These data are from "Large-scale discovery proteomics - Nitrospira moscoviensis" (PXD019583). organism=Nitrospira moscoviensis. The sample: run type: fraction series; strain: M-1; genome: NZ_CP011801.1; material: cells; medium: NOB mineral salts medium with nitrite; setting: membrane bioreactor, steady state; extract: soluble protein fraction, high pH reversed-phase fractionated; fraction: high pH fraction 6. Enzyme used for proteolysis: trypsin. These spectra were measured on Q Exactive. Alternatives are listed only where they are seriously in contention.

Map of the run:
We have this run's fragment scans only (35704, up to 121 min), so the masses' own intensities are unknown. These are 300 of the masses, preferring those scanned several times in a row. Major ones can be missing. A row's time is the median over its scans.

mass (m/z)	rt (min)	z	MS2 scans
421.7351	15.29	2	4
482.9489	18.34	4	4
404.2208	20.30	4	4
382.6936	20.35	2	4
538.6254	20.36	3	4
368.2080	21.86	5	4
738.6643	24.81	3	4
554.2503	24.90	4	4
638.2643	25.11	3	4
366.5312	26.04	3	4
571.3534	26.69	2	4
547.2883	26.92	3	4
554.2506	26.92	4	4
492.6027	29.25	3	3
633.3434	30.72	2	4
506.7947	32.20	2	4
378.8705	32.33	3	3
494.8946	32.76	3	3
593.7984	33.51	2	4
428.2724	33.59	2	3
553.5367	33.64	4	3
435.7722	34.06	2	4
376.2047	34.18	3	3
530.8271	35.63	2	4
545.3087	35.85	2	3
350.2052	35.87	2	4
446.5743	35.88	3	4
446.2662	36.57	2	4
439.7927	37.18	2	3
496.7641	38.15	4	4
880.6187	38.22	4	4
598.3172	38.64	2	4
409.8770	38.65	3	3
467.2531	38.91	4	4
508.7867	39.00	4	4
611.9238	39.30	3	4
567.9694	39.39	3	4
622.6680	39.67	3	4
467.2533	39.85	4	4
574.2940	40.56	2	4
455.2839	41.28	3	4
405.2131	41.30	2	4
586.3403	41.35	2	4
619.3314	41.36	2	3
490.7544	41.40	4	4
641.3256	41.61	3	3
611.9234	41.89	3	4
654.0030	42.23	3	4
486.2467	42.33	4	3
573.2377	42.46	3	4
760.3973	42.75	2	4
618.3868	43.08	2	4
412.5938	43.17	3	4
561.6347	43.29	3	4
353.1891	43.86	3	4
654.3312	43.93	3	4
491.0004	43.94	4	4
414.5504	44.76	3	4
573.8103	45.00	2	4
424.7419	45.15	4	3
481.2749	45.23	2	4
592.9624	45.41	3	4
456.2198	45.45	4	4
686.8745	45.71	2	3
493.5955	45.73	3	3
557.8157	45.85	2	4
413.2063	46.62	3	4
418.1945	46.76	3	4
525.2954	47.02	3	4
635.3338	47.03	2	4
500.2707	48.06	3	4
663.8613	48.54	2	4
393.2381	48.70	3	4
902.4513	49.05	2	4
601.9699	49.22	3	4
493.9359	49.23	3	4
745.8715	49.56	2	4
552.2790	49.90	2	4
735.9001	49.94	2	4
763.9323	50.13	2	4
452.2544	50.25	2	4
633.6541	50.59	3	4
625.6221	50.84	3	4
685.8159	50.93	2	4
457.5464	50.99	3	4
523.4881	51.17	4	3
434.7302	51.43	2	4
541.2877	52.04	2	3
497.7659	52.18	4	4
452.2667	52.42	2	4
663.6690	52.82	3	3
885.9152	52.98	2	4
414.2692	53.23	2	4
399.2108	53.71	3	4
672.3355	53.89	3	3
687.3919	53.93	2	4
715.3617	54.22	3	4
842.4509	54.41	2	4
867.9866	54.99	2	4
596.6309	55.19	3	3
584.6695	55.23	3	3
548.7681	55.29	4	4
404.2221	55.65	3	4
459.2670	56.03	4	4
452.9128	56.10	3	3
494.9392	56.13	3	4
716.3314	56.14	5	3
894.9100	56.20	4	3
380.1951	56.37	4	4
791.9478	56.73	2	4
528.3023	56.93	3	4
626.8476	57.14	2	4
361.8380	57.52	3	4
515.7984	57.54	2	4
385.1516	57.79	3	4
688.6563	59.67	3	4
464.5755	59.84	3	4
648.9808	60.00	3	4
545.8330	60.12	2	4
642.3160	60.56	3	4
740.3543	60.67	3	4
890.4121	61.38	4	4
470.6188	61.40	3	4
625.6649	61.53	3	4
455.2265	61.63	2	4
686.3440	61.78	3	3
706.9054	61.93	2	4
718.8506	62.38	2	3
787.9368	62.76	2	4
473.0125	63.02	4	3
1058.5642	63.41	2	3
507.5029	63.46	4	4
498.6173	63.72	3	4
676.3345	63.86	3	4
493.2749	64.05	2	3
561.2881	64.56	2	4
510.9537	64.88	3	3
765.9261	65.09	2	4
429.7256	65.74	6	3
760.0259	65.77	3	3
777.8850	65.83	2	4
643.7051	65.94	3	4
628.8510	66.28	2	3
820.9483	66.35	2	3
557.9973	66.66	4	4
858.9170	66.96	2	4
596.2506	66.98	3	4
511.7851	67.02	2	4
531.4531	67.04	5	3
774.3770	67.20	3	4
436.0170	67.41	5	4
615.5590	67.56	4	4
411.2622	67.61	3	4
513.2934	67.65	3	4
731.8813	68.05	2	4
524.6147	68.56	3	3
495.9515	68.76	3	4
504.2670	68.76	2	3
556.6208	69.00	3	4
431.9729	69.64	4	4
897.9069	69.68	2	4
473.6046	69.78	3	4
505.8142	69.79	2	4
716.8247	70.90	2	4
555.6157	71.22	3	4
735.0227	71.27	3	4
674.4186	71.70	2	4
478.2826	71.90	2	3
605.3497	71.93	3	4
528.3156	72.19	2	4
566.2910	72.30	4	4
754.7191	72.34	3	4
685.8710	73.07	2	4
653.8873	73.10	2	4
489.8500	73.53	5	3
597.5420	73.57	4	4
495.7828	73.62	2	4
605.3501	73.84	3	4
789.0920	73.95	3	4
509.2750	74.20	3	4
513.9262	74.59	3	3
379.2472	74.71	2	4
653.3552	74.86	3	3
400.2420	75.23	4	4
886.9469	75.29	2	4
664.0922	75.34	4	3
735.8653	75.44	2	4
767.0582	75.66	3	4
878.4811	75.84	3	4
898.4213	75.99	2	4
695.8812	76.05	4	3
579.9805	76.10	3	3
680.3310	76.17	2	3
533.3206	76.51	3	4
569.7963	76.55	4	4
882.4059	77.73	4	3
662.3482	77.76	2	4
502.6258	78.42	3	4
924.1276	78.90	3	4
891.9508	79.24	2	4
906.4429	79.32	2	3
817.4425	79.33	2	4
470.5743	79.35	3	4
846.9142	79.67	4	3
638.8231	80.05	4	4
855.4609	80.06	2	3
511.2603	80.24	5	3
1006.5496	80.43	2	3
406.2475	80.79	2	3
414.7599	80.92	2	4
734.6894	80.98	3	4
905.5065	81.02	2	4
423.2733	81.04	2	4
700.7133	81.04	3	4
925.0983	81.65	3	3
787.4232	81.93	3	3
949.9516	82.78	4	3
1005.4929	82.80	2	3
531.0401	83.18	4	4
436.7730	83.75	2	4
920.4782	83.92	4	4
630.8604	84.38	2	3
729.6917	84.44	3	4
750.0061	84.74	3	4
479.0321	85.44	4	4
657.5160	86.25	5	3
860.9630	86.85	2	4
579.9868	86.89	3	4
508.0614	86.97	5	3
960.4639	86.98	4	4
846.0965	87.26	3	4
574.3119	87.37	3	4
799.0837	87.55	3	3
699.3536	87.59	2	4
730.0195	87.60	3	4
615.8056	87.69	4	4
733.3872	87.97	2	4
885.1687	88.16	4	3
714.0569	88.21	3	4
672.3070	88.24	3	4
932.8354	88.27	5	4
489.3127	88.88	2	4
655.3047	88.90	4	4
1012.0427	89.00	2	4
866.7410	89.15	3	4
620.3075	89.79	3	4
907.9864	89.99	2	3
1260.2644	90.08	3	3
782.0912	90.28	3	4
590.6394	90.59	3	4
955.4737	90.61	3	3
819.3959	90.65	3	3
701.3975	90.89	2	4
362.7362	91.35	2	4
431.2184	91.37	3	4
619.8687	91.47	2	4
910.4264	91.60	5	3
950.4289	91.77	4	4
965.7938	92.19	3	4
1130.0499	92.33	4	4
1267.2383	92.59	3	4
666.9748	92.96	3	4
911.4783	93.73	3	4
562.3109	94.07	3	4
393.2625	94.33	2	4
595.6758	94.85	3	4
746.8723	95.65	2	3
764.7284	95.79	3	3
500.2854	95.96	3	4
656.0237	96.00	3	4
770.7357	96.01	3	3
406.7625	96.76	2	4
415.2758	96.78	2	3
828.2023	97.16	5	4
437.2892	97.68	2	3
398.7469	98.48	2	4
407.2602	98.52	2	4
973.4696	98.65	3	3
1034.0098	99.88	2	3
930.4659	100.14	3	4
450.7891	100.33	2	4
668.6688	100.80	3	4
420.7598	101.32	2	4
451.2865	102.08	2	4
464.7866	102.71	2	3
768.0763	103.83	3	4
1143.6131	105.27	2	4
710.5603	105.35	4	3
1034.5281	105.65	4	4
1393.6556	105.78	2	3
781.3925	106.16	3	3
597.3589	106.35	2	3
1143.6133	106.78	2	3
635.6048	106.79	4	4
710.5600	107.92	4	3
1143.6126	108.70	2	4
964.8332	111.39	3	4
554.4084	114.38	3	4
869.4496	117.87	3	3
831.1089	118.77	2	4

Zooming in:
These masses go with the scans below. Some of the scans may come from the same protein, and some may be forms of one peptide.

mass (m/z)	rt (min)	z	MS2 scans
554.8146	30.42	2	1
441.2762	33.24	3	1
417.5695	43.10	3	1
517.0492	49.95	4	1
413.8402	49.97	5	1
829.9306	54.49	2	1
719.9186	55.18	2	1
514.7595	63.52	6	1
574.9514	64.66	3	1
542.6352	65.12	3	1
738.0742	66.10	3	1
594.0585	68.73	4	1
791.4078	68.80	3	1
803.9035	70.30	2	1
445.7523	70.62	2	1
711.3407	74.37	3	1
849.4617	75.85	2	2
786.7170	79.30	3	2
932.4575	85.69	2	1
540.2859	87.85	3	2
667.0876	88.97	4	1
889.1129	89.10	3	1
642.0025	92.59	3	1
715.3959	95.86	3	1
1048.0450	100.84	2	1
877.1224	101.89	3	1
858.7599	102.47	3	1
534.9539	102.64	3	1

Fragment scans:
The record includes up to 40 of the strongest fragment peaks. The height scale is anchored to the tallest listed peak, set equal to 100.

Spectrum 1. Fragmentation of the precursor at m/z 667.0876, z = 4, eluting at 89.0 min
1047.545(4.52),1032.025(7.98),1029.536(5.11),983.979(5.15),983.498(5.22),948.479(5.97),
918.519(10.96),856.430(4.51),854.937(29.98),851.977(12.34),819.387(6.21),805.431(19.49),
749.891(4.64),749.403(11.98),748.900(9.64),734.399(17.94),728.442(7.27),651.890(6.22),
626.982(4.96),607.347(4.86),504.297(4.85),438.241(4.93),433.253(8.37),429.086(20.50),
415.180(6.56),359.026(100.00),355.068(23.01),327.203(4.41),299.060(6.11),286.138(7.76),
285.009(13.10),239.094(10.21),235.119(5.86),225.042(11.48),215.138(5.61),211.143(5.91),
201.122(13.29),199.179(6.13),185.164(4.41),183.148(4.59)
Annotated peaks: {"y15^2": 854.937, "b2": 201.122, "y13^2 13C": 749.403, "y13^2": 748.900, "y18^2": 1032.025, "y17^2": 983.498}
Matches:
1. SLTAETPAWPDFHPDRDLVALASR: 60%
Probably co-isolated: GDIEIAPLAFMR/2 at m/z 666.85, with b3 286.138, b4 415.180, y6 734.399, y8 918.519

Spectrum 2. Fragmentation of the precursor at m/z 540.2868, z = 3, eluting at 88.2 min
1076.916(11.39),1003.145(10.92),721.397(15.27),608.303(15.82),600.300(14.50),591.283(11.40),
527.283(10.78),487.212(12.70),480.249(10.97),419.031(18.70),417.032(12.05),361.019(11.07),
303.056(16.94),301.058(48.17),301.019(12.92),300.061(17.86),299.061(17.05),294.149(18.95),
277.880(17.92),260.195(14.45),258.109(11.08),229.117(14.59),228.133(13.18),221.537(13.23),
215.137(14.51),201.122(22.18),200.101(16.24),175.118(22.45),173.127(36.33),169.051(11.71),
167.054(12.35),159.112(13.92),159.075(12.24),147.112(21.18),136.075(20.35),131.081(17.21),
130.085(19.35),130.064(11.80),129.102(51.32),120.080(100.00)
Annotated peaks: {"y1-H2O": 129.102, "y1": 147.112, "y1-NH3": 130.085, "y2": 294.149, "a2": 131.081, "y5": 608.303, "y6": 721.397, "b6": 600.300, "b5": 487.212, "b2": 159.075, "y5-NH3": 591.283, "y4": 480.249}
Matches:
1. SAAQELVQAIQSVM(ox)K: 99%

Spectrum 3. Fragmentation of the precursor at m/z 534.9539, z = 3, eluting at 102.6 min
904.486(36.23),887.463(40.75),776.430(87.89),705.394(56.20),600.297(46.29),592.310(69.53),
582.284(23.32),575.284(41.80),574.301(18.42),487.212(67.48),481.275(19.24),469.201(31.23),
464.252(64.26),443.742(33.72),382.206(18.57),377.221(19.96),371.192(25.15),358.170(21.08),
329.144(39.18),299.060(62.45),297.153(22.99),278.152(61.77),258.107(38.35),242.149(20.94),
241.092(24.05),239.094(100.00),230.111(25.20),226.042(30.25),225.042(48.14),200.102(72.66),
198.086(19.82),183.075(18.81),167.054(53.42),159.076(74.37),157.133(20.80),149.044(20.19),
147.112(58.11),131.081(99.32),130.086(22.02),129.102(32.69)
Against scan 2, the neutral mass is about 16.00 Da lighter. The peaks in common include scan 2's b2, b5, b6 and y1. Moved by the same mass: scan 2's y2 to 278.152, y4 to 464.252, y5 to 592.310, y6 to 705.394.
Annotated peaks: {"a2": 131.081, "y7": 776.430, "b2": 159.076, "internal-AQ": 200.102, "y5": 592.310, "b5": 487.212, "y4": 464.252, "y2": 278.152, "y1": 147.112, "y6": 705.394, "b6": 600.297, "y5-NH3": 575.284, "y8-NH3": 887.463, "internal-AQE": 329.144, "internal-QE": 258.107, "y8": 904.486, "y8-H2O^2": 443.742, "y1-H2O": 129.102, "b5-H2O": 469.201, "b3": 230.111, "internal-QEL": 371.192, "b6-H2O": 582.284, "y1-NH3": 130.086, "b4": 358.170, "internal-IQ": 242.149, "y3": 377.221, "y5-H2O": 574.301}
Matches:
1. SAAQELVQAIQSVMK: 99%

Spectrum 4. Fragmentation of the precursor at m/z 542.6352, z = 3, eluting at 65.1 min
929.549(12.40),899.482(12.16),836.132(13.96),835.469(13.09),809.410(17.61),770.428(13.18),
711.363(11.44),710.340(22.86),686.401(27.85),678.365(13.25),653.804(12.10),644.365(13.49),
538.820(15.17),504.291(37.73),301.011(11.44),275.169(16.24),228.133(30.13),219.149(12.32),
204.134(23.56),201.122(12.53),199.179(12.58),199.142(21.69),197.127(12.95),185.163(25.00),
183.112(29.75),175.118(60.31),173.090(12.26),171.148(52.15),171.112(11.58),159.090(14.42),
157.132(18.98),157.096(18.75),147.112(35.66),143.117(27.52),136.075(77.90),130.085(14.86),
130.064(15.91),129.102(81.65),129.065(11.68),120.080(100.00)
Annotated peaks: {"y1-H2O": 129.102, "immonium Y": 136.075, "b5": 504.291, "y1": 147.112, "b7-H2O": 686.401, "y2": 204.134, "y7": 710.340, "y8": 809.410, "y3": 275.169, "y1-NH3": 130.085}
Matches:
1. HGLPVISLVGYTNAGK: 90%

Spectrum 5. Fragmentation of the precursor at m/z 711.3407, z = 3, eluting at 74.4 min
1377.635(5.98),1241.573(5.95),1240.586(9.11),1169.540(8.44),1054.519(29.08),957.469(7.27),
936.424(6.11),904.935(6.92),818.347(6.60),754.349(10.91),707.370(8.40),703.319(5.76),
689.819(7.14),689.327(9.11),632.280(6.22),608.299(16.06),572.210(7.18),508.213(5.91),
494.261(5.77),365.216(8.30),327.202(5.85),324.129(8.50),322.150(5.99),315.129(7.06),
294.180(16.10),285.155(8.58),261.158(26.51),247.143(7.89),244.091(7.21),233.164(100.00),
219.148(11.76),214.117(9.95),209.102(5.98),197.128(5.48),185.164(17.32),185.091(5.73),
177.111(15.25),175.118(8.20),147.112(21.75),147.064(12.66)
Annotated peaks: {"a2": 233.164, "y9": 1054.519, "b2": 261.158, "y1": 147.112, "y2": 294.180, "y5": 608.299, "internal-FV-CO": 219.148, "internal-VN": 214.117, "y12^2": 689.327, "y11": 1240.586, "internal-HAD": 324.129, "y10": 1169.540, "y6": 707.370, "y3": 365.216, "internal-FV": 247.143, "y8": 957.469, "internal-NE": 244.091, "internal-NEA": 315.129, "y16^2": 936.424, "internal-HA": 209.102, "y12": 1377.635, "y4": 494.261, "internal-PS": 185.091}
Matches:
1. FIFVTM(ox)HADPSYVNEAFK: 99%

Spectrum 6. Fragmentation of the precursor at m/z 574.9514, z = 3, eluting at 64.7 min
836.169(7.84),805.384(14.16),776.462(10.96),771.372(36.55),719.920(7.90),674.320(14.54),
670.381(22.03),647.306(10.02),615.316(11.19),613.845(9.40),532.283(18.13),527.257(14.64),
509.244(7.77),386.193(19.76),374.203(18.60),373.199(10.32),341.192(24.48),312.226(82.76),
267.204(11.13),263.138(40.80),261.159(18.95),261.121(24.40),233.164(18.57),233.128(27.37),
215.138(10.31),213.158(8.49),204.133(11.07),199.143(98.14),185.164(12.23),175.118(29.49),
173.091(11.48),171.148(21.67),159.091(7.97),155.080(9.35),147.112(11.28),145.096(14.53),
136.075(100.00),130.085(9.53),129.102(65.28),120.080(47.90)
Annotated peaks: {"immonium Y": 136.075, "a2": 129.102, "immonium F": 120.080, "y7": 771.372, "y3": 341.192, "y7^2": 386.193, "internal-PYL": 374.203, "y5": 527.257, "y6": 674.320, "y1": 147.112, "y2": 204.133, "y1-NH3": 130.085, "y5-H2O": 509.244}
Matches:
1. GVPYLTASYPFADHGK: 90%

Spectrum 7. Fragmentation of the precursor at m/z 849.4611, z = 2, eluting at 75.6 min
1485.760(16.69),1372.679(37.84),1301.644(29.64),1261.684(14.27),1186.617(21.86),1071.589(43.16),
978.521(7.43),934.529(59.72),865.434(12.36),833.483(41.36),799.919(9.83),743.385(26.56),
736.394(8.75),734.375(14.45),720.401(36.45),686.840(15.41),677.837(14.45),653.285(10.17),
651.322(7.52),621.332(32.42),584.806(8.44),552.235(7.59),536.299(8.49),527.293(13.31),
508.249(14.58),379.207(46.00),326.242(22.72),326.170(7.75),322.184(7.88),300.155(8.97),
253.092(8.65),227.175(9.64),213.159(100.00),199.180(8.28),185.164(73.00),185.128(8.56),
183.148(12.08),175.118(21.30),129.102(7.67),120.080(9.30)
Annotated peaks: {"b2": 213.159, "a2": 185.164, "y8": 934.529, "y3": 379.207, "y9": 1071.589, "y7": 833.483, "y12": 1372.679, "y6": 720.401, "y5": 621.332, "y11": 1301.644, "y13^2": 743.385, "b3": 326.242, "y10": 1186.617, "y1": 175.118, "y13": 1485.760, "y12^2": 686.840, "y4": 508.249, "y12-H2O^2": 677.837, "y13-H2O^2": 734.375, "y9-H2O^2": 527.293, "b8": 865.434, "y14^2": 799.919, "internal-LL": 227.175, "immonium F": 120.080, "internal-LAD": 300.155, "internal-DH": 253.092, "internal-LA": 185.128, "y9^2": 536.299, "y10-H2O^2": 584.806, "internal-LL-CO": 199.180, "y2": 322.184, "y11^2": 651.322, "b9": 978.521}
Matches:
1. VLLADDHTLVLEGFR: 99%

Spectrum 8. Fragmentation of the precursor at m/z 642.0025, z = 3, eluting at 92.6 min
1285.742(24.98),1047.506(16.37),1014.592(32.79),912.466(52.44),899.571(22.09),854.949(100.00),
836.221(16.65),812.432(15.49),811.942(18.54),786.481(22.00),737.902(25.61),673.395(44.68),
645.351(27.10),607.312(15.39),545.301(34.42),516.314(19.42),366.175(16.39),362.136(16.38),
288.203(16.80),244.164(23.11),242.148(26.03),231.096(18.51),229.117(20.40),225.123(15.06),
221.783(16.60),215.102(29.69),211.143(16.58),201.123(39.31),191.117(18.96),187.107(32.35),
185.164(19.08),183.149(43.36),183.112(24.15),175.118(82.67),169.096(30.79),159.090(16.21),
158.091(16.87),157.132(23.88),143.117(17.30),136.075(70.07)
Annotated peaks: {"y14^2": 854.949, "y1": 175.118, "y15^2": 912.466, "a2": 187.107, "b2": 215.102, "y5": 645.351, "y12^2": 737.902, "y4": 516.314, "y1-NH3": 158.091, "y2": 288.203}
Matches:
1. VDSFFRVEQGLEEVIR via the M+1 peak: 90%

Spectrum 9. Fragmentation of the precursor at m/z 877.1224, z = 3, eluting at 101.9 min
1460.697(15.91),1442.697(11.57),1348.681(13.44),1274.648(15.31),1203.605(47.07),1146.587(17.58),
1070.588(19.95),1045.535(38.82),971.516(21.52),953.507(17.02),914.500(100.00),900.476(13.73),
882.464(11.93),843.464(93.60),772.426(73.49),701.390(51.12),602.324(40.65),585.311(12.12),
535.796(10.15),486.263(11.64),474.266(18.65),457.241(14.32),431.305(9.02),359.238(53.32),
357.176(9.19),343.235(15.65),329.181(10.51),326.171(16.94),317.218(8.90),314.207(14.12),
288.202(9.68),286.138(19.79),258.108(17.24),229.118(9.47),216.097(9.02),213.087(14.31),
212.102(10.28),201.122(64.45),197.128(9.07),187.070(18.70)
Annotated peaks: {"y9": 914.500, "y8": 843.464, "y7": 772.426, "b2": 201.122, "y3": 359.238, "y6": 701.390, "y12": 1203.605, "y5": 602.324, "y10": 1045.535, "b10": 971.516, "b11": 1070.588, "internal-VGE": 286.138, "internal-GE": 187.070, "y4": 474.266, "y11": 1146.587, "internal-GEA": 258.108, "b10-H2O": 953.507, "y15": 1460.697, "y13": 1274.648, "y4-NH3": 457.241, "b3": 314.207, "b9": 900.476, "b9-H2O": 882.464, "y15-H2O": 1442.697, "internal-LSQ": 329.181, "y2": 288.202, "internal-VGEA": 357.176, "internal-SQ": 216.097}
Matches:
1. TVLSQQSGVAVVGEAGTMAAAVQDALR: 99%

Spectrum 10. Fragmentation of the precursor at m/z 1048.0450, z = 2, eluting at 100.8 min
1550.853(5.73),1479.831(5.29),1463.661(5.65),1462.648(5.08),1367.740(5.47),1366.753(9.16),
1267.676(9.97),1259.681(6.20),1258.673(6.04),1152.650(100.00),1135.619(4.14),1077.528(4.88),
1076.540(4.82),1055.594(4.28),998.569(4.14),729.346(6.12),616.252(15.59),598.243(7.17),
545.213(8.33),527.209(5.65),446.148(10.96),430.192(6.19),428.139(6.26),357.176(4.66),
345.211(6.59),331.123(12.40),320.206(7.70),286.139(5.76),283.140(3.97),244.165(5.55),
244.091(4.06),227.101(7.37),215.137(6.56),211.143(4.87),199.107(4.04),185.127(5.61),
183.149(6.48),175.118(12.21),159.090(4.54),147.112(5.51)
Annotated peaks: {"y11": 1152.650, "b7": 616.252, "b4": 331.123, "y1": 175.118, "b5": 446.148, "y12": 1267.676, "y13": 1366.753, "b6": 545.213, "b7-H2O": 598.243, "internal-PL-CO": 183.149, "b5-H2O": 428.139, "b8": 729.346, "internal-ADV": 286.139, "y15": 1550.853, "b6-H2O": 527.209, "internal-AI": 185.127, "y14": 1479.831, "internal-PL": 211.143, "internal-ADVA": 357.176, "y10": 1055.594, "y9": 998.569, "y11-NH3": 1135.619, "internal-GAD": 244.091}
Matches:
1. DSGADVAIVDPGPLGGLC(cam)ILR: 99%

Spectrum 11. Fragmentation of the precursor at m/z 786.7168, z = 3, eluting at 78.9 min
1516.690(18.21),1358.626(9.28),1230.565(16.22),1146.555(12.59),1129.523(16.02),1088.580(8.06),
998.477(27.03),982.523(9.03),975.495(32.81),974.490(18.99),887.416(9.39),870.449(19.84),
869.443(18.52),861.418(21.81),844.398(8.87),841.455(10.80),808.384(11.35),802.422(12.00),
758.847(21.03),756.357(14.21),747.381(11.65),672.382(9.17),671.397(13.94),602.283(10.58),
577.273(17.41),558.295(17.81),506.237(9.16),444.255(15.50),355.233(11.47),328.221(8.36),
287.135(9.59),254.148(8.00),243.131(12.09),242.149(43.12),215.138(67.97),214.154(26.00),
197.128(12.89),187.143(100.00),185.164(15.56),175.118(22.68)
Annotated peaks: {"a2": 187.143, "b2": 215.138, "internal-AVA": 242.149, "y9": 998.477, "y1": 175.118, "y8": 861.418, "y14^2": 758.847, "y14": 1516.690, "y5": 577.273, "y11": 1230.565, "y10": 1129.523, "b2-H2O": 197.128, "internal-LE": 243.131, "y7": 747.381, "y15^2": 808.384, "y2-NH3": 287.135, "y17^2": 887.416, "y12": 1358.626, "y4": 506.237, "b10-H2O": 982.523, "y8-NH3": 844.398, "b3": 328.221}
Matches:
1. TILEQSAVSAQTMHNAVAAMER: 99%

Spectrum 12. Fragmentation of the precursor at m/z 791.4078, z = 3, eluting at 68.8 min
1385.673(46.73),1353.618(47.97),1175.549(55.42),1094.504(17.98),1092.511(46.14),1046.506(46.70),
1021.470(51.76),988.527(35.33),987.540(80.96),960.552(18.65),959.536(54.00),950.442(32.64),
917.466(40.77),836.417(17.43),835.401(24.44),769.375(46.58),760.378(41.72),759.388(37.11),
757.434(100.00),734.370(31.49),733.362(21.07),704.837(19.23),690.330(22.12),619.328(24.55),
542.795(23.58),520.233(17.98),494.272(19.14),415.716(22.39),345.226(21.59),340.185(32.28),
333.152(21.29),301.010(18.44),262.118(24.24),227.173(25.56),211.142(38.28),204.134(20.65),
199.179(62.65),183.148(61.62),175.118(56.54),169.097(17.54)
Annotated peaks: {"y7": 757.434, "b9": 987.540, "internal-PL-CO": 183.148, "y1": 175.118, "y10": 1175.549, "a9": 959.536, "y12": 1385.673, "y9": 1046.506, "b7-NH3": 760.378, "y8": 917.466, "internal-PL": 211.142, "b7-H2O": 759.388, "internal-PLE": 340.185, "b5": 619.328, "b10^2": 542.795, "y3": 345.226, "b9^2": 494.272}
Matches:
1. IHRPDGTPLPLEEC(cam)PMAIGLR: 90%

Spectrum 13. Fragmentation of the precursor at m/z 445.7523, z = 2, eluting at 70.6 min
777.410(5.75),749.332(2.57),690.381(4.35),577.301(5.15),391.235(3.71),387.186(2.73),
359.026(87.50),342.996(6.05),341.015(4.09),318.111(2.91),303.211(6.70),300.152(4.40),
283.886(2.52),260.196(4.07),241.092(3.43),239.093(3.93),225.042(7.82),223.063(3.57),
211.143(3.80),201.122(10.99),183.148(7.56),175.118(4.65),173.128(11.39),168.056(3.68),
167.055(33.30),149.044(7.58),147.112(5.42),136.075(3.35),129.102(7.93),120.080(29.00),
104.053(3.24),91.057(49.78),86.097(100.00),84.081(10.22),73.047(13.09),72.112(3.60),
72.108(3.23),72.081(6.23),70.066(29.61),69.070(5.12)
Annotated peaks: {"immonium L/I": 86.097, "a2": 173.128, "b2": 201.122, "immonium K-NH3": 84.081, "y1-H2O": 129.102, "y7": 777.410, "y1": 147.112, "y5": 577.301, "internal-LAD": 300.152, "y6": 690.381, "y2": 260.196, "y3": 391.235, "immonium M": 104.053, "internal-ADM": 318.111, "internal-SLAD": 387.186}
Matches:
1. ISLADMLK: 99%

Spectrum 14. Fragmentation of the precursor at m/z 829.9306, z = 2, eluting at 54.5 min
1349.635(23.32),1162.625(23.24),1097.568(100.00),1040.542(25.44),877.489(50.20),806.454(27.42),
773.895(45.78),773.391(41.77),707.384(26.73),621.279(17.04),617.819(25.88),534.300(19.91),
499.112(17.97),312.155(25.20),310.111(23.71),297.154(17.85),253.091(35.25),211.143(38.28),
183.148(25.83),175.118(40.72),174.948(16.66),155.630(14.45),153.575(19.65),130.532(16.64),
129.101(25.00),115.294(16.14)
Annotated peaks: {"y10": 1097.568, "y8": 877.489, "y14^2 13C": 773.895, "y14^2": 773.391, "y1": 175.118, "b2": 211.143, "internal-DH": 253.091, "y7": 806.454, "y6": 707.384, "y11^2": 617.819, "a2": 183.148, "y9": 1040.542, "internal-PVD": 312.155, "internal-DHG": 310.111, "y12": 1349.635}
Matches:
1. IPVDHGYAVYAAINR: 99%

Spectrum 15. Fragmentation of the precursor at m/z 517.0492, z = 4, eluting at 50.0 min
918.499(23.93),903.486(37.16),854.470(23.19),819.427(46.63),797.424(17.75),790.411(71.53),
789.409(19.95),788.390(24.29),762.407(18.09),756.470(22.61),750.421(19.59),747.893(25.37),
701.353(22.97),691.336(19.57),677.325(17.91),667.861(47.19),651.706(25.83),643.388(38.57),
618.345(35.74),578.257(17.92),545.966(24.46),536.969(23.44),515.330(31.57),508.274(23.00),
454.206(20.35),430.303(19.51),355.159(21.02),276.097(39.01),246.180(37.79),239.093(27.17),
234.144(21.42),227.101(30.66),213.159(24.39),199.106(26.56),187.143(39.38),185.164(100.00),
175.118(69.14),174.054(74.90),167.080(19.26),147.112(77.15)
Annotated peaks: {"a2": 185.164, "y1": 147.112, "b6": 790.411, "y2": 246.180, "b7": 903.486, "y15^3": 618.345, "b13^3": 545.966, "b2": 213.159, "y15-NH3^2": 918.499, "internal-PEQ": 355.159, "y4": 430.303, "a6": 762.407, "internal-YREE": 578.257}
Matches:
1. LVYREELKPEQLHALVK: 90%

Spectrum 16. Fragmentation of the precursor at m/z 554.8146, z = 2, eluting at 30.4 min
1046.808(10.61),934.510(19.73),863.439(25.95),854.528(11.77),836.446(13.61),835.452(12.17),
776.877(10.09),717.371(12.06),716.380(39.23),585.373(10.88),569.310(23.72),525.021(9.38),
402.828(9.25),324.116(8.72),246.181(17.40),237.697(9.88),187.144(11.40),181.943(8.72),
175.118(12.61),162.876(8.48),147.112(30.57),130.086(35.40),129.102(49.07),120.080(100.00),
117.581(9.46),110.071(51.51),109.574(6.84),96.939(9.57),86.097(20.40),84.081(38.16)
Annotated peaks: {"immonium F": 120.080, "y1-H2O": 129.102, "b7": 716.380, "immonium K-NH3": 84.081, "y1-NH3": 130.086, "y1": 147.112, "b8": 863.439, "b6": 569.310, "y2": 246.181, "a8": 835.452}
Matches:
1. RAQAAAFFVK: 90%

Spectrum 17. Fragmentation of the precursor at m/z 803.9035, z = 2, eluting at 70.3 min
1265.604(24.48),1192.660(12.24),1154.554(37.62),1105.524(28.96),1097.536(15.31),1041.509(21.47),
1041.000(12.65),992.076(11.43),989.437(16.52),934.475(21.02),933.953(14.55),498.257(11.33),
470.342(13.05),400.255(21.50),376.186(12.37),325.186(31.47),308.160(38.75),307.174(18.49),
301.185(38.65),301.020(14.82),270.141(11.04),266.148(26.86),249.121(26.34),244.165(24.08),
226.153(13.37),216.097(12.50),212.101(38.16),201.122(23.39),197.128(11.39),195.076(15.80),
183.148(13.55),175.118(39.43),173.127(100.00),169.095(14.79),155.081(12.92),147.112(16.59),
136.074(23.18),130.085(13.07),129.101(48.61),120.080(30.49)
Annotated peaks: {"y1-H2O": 129.101, "b3-NH3": 308.160, "y3": 301.185, "b2": 212.101, "y10": 1154.554, "b3": 325.186, "immonium F": 120.080, "y2": 244.165, "immonium Y": 136.074, "y4": 400.255, "y8": 934.475, "b3-H2O": 307.174, "y1": 147.112, "b2-NH3": 195.076, "y9": 1097.536, "y2-H2O": 226.153, "y1-NH3": 130.085, "internal-GP": 155.081}
Matches:
1. NPLQGYC(cam)QFVVGPK: 99%

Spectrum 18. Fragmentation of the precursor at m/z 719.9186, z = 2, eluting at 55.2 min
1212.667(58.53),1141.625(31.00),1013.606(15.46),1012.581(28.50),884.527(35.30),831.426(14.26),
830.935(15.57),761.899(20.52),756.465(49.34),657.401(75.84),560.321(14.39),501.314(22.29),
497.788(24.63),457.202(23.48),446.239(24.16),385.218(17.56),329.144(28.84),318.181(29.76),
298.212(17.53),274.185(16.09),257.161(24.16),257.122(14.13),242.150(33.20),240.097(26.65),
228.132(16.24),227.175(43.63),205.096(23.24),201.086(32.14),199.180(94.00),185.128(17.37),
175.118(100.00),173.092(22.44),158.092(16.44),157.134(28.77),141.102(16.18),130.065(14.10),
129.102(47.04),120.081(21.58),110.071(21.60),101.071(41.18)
Annotated peaks: {"y1": 175.118, "a2": 199.180, "y6": 657.401, "y11": 1212.667, "y7": 756.465, "b2": 227.175, "immonium Q": 101.071, "y8": 884.527, "internal-AE": 201.086, "y10": 1141.625, "internal-AEQ": 329.144, "internal-IA-CO": 157.134, "y9": 1012.581, "y2-NH3": 257.161, "internal-AEQQ": 457.202, "internal-AE-CO": 173.092, "y4": 501.314, "b3": 298.212, "internal-IA": 185.128, "y1-NH3": 158.092, "internal-QV": 228.132, "y2": 274.185, "internal-QQ": 257.122}
Matches:
1. LIAEQQVGVNIVR: 75%

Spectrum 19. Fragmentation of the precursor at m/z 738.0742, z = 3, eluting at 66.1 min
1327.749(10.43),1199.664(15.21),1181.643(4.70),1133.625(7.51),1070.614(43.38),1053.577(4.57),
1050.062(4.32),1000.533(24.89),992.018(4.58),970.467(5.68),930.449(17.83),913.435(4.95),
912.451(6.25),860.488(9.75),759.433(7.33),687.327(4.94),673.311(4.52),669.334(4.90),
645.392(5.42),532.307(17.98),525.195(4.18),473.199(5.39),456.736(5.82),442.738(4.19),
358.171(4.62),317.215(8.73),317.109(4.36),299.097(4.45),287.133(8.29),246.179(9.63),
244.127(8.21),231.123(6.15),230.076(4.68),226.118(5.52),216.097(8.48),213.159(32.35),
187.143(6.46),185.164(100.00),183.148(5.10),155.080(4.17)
Annotated peaks: {"a2": 185.164, "y10": 1070.614, "b2": 213.159, "y19^2": 1000.533, "y5": 532.307, "y11": 1199.664, "y12": 1327.749, "y8": 860.488, "y2": 246.179, "y3": 317.215, "internal-TN": 216.097, "internal-SQA": 287.133, "internal-VSG": 244.127, "y7": 759.433, "internal-VSG-H2O": 226.118, "y6": 645.392, "y11-H2O": 1181.643, "internal-ND": 230.076, "internal-SGVN": 358.171, "y19-NH3^2": 992.018, "y10-NH3": 1053.577, "internal-NDS-H2O": 299.097, "internal-NDS": 317.109, "y20^2": 1050.062}
Matches:
1. IVSGVNDSLKEPLTNISQAVK: 99%

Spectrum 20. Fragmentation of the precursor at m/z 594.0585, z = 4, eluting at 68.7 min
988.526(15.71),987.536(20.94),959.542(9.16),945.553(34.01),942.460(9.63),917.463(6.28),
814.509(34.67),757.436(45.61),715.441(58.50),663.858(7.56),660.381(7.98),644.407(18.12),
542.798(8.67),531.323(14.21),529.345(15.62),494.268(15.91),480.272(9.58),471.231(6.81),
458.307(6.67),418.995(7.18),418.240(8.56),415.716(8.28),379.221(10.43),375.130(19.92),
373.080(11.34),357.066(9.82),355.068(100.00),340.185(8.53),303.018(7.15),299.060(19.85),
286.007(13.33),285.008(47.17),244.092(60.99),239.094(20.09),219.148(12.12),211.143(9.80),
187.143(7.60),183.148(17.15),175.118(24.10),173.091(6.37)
Annotated peaks: {"y7": 757.436, "y1": 175.118, "b9": 987.536, "b9^2": 494.268, "y5": 529.345, "y7^2": 379.221, "a9": 959.542, "b10^2": 542.798, "internal-PLE": 340.185, "y6": 660.381, "b12^2": 663.858, "y4": 458.307, "y8": 917.463}
Matches:
1. IHRPDGTPLPLEEC(cam)PMAIGLR via the M+1 peak: 90%

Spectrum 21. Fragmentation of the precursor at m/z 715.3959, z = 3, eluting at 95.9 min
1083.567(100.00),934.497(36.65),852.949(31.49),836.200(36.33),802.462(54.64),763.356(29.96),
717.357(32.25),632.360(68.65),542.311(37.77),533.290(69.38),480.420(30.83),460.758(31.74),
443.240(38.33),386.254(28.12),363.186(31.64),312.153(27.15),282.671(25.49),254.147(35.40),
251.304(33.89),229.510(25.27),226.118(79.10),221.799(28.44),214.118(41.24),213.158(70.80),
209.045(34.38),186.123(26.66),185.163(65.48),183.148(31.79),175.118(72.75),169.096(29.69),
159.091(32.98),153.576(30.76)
Annotated peaks: {"b2": 213.158, "y5": 533.290, "y6": 632.360, "a2": 185.163, "b7": 802.462, "b4": 443.240, "b5": 542.311, "y3": 363.186}
Matches:
1. LVTEVIFTDPQVAVVGLSEK: 90%

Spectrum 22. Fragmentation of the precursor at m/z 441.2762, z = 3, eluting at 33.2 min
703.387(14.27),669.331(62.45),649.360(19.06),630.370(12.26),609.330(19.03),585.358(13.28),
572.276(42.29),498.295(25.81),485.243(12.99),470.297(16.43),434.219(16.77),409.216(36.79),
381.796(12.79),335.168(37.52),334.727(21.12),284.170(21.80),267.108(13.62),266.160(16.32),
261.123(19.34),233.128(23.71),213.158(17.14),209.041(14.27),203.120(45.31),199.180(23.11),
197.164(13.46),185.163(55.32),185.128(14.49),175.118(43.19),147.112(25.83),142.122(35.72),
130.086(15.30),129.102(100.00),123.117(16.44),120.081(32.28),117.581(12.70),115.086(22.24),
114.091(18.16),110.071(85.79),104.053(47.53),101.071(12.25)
Annotated peaks: {"y1-H2O": 129.102, "immonium H": 110.071, "y1": 147.112, "y4": 498.295, "y2": 284.170, "y5-NH3": 609.330, "b4": 470.297, "y2-H2O": 266.160, "y1-NH3": 130.086, "immonium Q": 101.071}
Matches:
1. LKEVLIQTLHK: 90%

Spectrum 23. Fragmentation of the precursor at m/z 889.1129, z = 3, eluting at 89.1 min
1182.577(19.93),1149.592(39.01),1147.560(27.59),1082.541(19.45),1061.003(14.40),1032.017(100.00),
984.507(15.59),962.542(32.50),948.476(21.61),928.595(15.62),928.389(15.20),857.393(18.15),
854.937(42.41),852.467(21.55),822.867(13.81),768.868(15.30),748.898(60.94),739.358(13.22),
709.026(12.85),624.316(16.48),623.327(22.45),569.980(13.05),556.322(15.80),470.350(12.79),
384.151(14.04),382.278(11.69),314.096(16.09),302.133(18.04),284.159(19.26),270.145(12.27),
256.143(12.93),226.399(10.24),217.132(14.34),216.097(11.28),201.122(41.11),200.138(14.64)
Annotated peaks: {"y18^2": 1032.017, "y13^2": 748.898, "y15^2": 854.937, "b2": 201.122, "y21^2": 1182.577, "y19^2": 1082.541, "b3-H2O": 284.159, "internal-TAE": 302.133, "internal-TPA": 270.145}
Matches:
1. SLTAETPAWPDFHPDRDLVALASR: 90%

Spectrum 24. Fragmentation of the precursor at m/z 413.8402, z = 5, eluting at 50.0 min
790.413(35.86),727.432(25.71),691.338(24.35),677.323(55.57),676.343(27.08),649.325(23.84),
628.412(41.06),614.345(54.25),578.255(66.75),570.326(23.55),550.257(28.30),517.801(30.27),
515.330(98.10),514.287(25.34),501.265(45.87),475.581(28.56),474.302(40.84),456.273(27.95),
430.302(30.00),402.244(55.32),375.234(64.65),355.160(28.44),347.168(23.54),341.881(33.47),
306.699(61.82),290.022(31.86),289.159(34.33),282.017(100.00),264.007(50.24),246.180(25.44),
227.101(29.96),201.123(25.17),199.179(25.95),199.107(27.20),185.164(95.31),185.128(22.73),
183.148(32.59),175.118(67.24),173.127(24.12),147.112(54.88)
The same neutral mass as scan 15, in a different charge state and at about the same time. Shared peaks include that scan's b6, y1, y2 and y4.
Annotated peaks: {"a2": 185.164, "y1": 147.112, "b6": 790.413, "y9^2": 517.801, "y4": 430.302, "y2": 246.180}
Matches:
1. LVYREELKPEQLHALVK: 90%
Probably co-isolated: KGDTVLILINR/3 at m/z 414.59, with y1 175.118, y2 289.159, y3 402.244, b5 501.265, y4 515.330, b6 614.345, y5 628.412, b7 727.432

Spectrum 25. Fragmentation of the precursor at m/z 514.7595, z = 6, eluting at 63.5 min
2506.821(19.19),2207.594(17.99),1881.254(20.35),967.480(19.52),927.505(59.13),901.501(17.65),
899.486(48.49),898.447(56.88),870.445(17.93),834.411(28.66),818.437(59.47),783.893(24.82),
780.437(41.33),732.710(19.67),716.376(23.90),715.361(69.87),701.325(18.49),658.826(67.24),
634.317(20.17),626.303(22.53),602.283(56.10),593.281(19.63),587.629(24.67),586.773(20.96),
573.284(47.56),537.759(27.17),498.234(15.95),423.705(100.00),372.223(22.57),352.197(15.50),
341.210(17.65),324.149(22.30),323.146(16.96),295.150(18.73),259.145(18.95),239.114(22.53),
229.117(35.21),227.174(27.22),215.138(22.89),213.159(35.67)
Annotated peaks: {"y7^2": 423.705, "y12^2": 715.361, "y11^2": 658.826, "y16^2": 898.447, "y10^2": 602.283, "y14^2": 834.411, "b2": 227.174, "y9^2": 537.759, "y13^2": 783.893, "y10-H2O^2": 593.281, "y4^2": 259.145, "internal-GAGH": 323.146, "internal-THL": 352.197}
Matches:
1. ILDIGAGHNPYHGATHLLEIDAEEGRER: 90%

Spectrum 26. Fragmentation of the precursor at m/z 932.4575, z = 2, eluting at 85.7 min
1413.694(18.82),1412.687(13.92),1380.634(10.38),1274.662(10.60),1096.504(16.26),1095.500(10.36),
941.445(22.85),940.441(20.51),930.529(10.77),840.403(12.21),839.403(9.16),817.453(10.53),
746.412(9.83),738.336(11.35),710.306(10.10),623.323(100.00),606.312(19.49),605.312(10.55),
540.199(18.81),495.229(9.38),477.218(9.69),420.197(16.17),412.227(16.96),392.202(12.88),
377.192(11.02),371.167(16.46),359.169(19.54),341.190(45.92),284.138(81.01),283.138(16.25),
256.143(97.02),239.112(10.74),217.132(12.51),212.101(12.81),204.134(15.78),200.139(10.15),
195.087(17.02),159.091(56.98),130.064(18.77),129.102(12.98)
Annotated peaks: {"y9": 930.529, "y12": 1274.662, "y8": 817.453, "y7": 746.412}
Matches:
1. EAVSAMSQELASTVGNLR via the M+1 peak: 55%

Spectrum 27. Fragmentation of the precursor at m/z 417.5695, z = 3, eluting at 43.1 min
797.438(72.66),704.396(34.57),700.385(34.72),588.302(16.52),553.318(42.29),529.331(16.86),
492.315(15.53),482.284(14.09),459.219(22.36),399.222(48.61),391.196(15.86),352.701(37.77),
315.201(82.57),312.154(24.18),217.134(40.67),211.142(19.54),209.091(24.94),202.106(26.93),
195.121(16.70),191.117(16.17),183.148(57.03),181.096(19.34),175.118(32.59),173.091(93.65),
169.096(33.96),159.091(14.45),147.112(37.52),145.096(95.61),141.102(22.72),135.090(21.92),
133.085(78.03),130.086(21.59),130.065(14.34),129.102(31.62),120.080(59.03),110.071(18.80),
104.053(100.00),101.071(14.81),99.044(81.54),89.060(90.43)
Annotated peaks: {"a2": 145.096, "b2": 173.091, "y7": 797.438, "immonium F": 120.080, "y7^2": 399.222, "y5": 553.318, "y6": 700.385, "y1": 175.118, "immonium H": 110.071, "y4": 482.284}
Matches:
1. TAAPLPFAGHIR: 99%

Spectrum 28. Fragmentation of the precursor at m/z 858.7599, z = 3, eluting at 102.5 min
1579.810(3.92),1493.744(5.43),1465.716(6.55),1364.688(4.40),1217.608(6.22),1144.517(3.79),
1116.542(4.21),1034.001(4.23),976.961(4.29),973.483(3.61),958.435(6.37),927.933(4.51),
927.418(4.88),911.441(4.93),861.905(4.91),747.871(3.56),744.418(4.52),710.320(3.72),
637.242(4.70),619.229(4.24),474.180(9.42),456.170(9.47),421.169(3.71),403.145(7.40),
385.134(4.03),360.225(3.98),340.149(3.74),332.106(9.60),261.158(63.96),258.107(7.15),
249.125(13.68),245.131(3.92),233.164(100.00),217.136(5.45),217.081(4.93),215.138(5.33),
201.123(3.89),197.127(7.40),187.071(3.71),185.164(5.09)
Annotated peaks: {"a2": 233.164, "b2": 261.158, "y2": 249.125, "internal-SED": 332.106, "internal-IT-H2O": 197.127, "internal-SEDA": 403.145, "internal-DAA": 258.107, "y14": 1465.716, "y9": 958.435, "internal-ML-CO": 217.136, "internal-IT": 215.138, "internal-SE": 217.081, "b3": 360.225, "internal-ML": 245.131, "internal-DAAY": 421.169, "internal-DA": 187.071}
Matches:
1. FLVSEDAAYITGHVLHVN(deam)GGMLMV: 80%

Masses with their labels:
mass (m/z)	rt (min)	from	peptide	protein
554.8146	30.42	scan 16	RAQAAAFFVK	devR
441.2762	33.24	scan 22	LKEVLIQTLHK	hflX
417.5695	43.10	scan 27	TAAPLPFAGHIR	histidine kinase (A0A0K2GEP9)
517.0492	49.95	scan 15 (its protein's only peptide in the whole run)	LVYREELKPEQLHALVK	Uncharacterized protein (A0A0K2GG25) (rests on one peptide)
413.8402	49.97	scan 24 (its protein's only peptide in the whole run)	LVYREELKPEQLHALVK	Uncharacterized protein (A0A0K2GG25) (rests on one peptide)
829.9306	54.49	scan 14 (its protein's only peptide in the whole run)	IPVDHGYAVYAAINR	cas6 (rests on one peptide)
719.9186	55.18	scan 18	LIAEQQVGVNIVR (uncertain)	-
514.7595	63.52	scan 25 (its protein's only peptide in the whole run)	ILDIGAGHNPYHGATHLLEIDAEEGRER	Methyltransferase type 11 domain-containing protein (A0A0K2GG41) (rests on one peptide)
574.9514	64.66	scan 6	GVPYLTASYPFADHGK	lpd
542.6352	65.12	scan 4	HGLPVISLVGYTNAGK	hflX
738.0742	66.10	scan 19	IVSGVNDSLKEPLTNISQAVK	Putative membrane protein (A0A0K2GFV9)
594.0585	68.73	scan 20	IHRPDGTPLPLEEC(cam)PMAIGLR via the M+1 peak	histidine kinase (A0A0K2GEP9)
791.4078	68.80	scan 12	IHRPDGTPLPLEEC(cam)PMAIGLR	histidine kinase (A0A0K2GEP9)
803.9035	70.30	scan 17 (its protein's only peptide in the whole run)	NPLQGYC(cam)QFVVGPK	msrA (rests on one peptide)
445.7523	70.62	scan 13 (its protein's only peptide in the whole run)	ISLADMLK	J domain-containing protein (A0A0K2GCD5) (rests on one peptide)
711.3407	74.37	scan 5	FIFVTM(ox)HADPSYVNEAFK	Response regulator, LuxR family (A0A0K2GIJ7)
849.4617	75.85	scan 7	VLLADDHTLVLEGFR	Response regulator, LuxR family (A0A0K2GIJ7)
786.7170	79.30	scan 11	TILEQSAVSAQTMHNAVAAMER	Putative membrane protein (A0A0K2GFV9)
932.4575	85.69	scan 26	EAVSAMSQELASTVGNLR via the M+1 peak (uncertain)	Putative membrane protein (A0A0K2GFV9), if the peptide is right
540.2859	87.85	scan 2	SAAQELVQAIQSVM(ox)K	Response regulator, LuxR family (A0A0K2GIJ7)
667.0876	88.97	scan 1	SLTAETPAWPDFHPDRDLVALASR (uncertain)	hflX, if the peptide is right
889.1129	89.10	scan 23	SLTAETPAWPDFHPDRDLVALASR	hflX
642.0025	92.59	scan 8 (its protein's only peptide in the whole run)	VDSFFRVEQGLEEVIR via the M+1 peak	J domain-containing protein (A0A0K2GCD5) (rests on one peptide)
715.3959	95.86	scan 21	LVTEVIFTDPQVAVVGLSEK	lpd
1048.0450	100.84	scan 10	DSGADVAIVDPGPLGGLC(cam)ILR	lpd
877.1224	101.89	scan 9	TVLSQQSGVAVVGEAGTMAAAVQDALR	devR
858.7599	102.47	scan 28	FLVSEDAAYITGHVLHVN(deam)GGMLMV (uncertain)	fabG, if the peptide is right
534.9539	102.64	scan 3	SAAQELVQAIQSVMK	Response regulator, LuxR family (A0A0K2GIJ7)

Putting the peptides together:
- Scans 2, 3, 5 and 7: 3 peptides of Response regulator, LuxR family (NITMOv2_4038, A0A0K2GIJ7). These scans cover residues 6-20, 78-95 and 106-120 of its 214 residues.
- Scans 4, 22 and 23: 3 peptides of GTPase HflX (hflX, A0A0K2GCC3). These scans cover residues 207-217, 339-354 and 504-527 of its 528 residues. Scan 1 may belong here too.
- Scans 6, 10 and 21: 3 peptides of Dihydrolipoyl dehydrogenase (lpd, A0A0K2GJQ9). These scans cover residues 19-39, 335-354 and 360-375 of its 455 residues.
- Scans 8 and 13: 2 peptides of J domain-containing protein (NITMOv2_2097, A0A0K2GCD5). These scans cover residues 42-57 and 107-114 of its 209 residues.
- Scans 9 and 16: 2 peptides of Transcriptional regulatory protein DevR (DosR) (devR, A0A0K2G6X7). These scans cover residues 26-52 and 206-215 of its 218 residues.
- Scans 11 and 19: 2 peptides of Putative membrane protein (NITMOv2_3347, A0A0K2GFV9). These scans cover residues 271-291 and 460-481 of its 656 residues. Scan 26 may belong here too.
- Scans 12, 20 and 27: 2 peptides of histidine kinase (NITMOv2_2680, A0A0K2GEP9). These scans cover residues 69-80 and 200-220 of its 650 residues.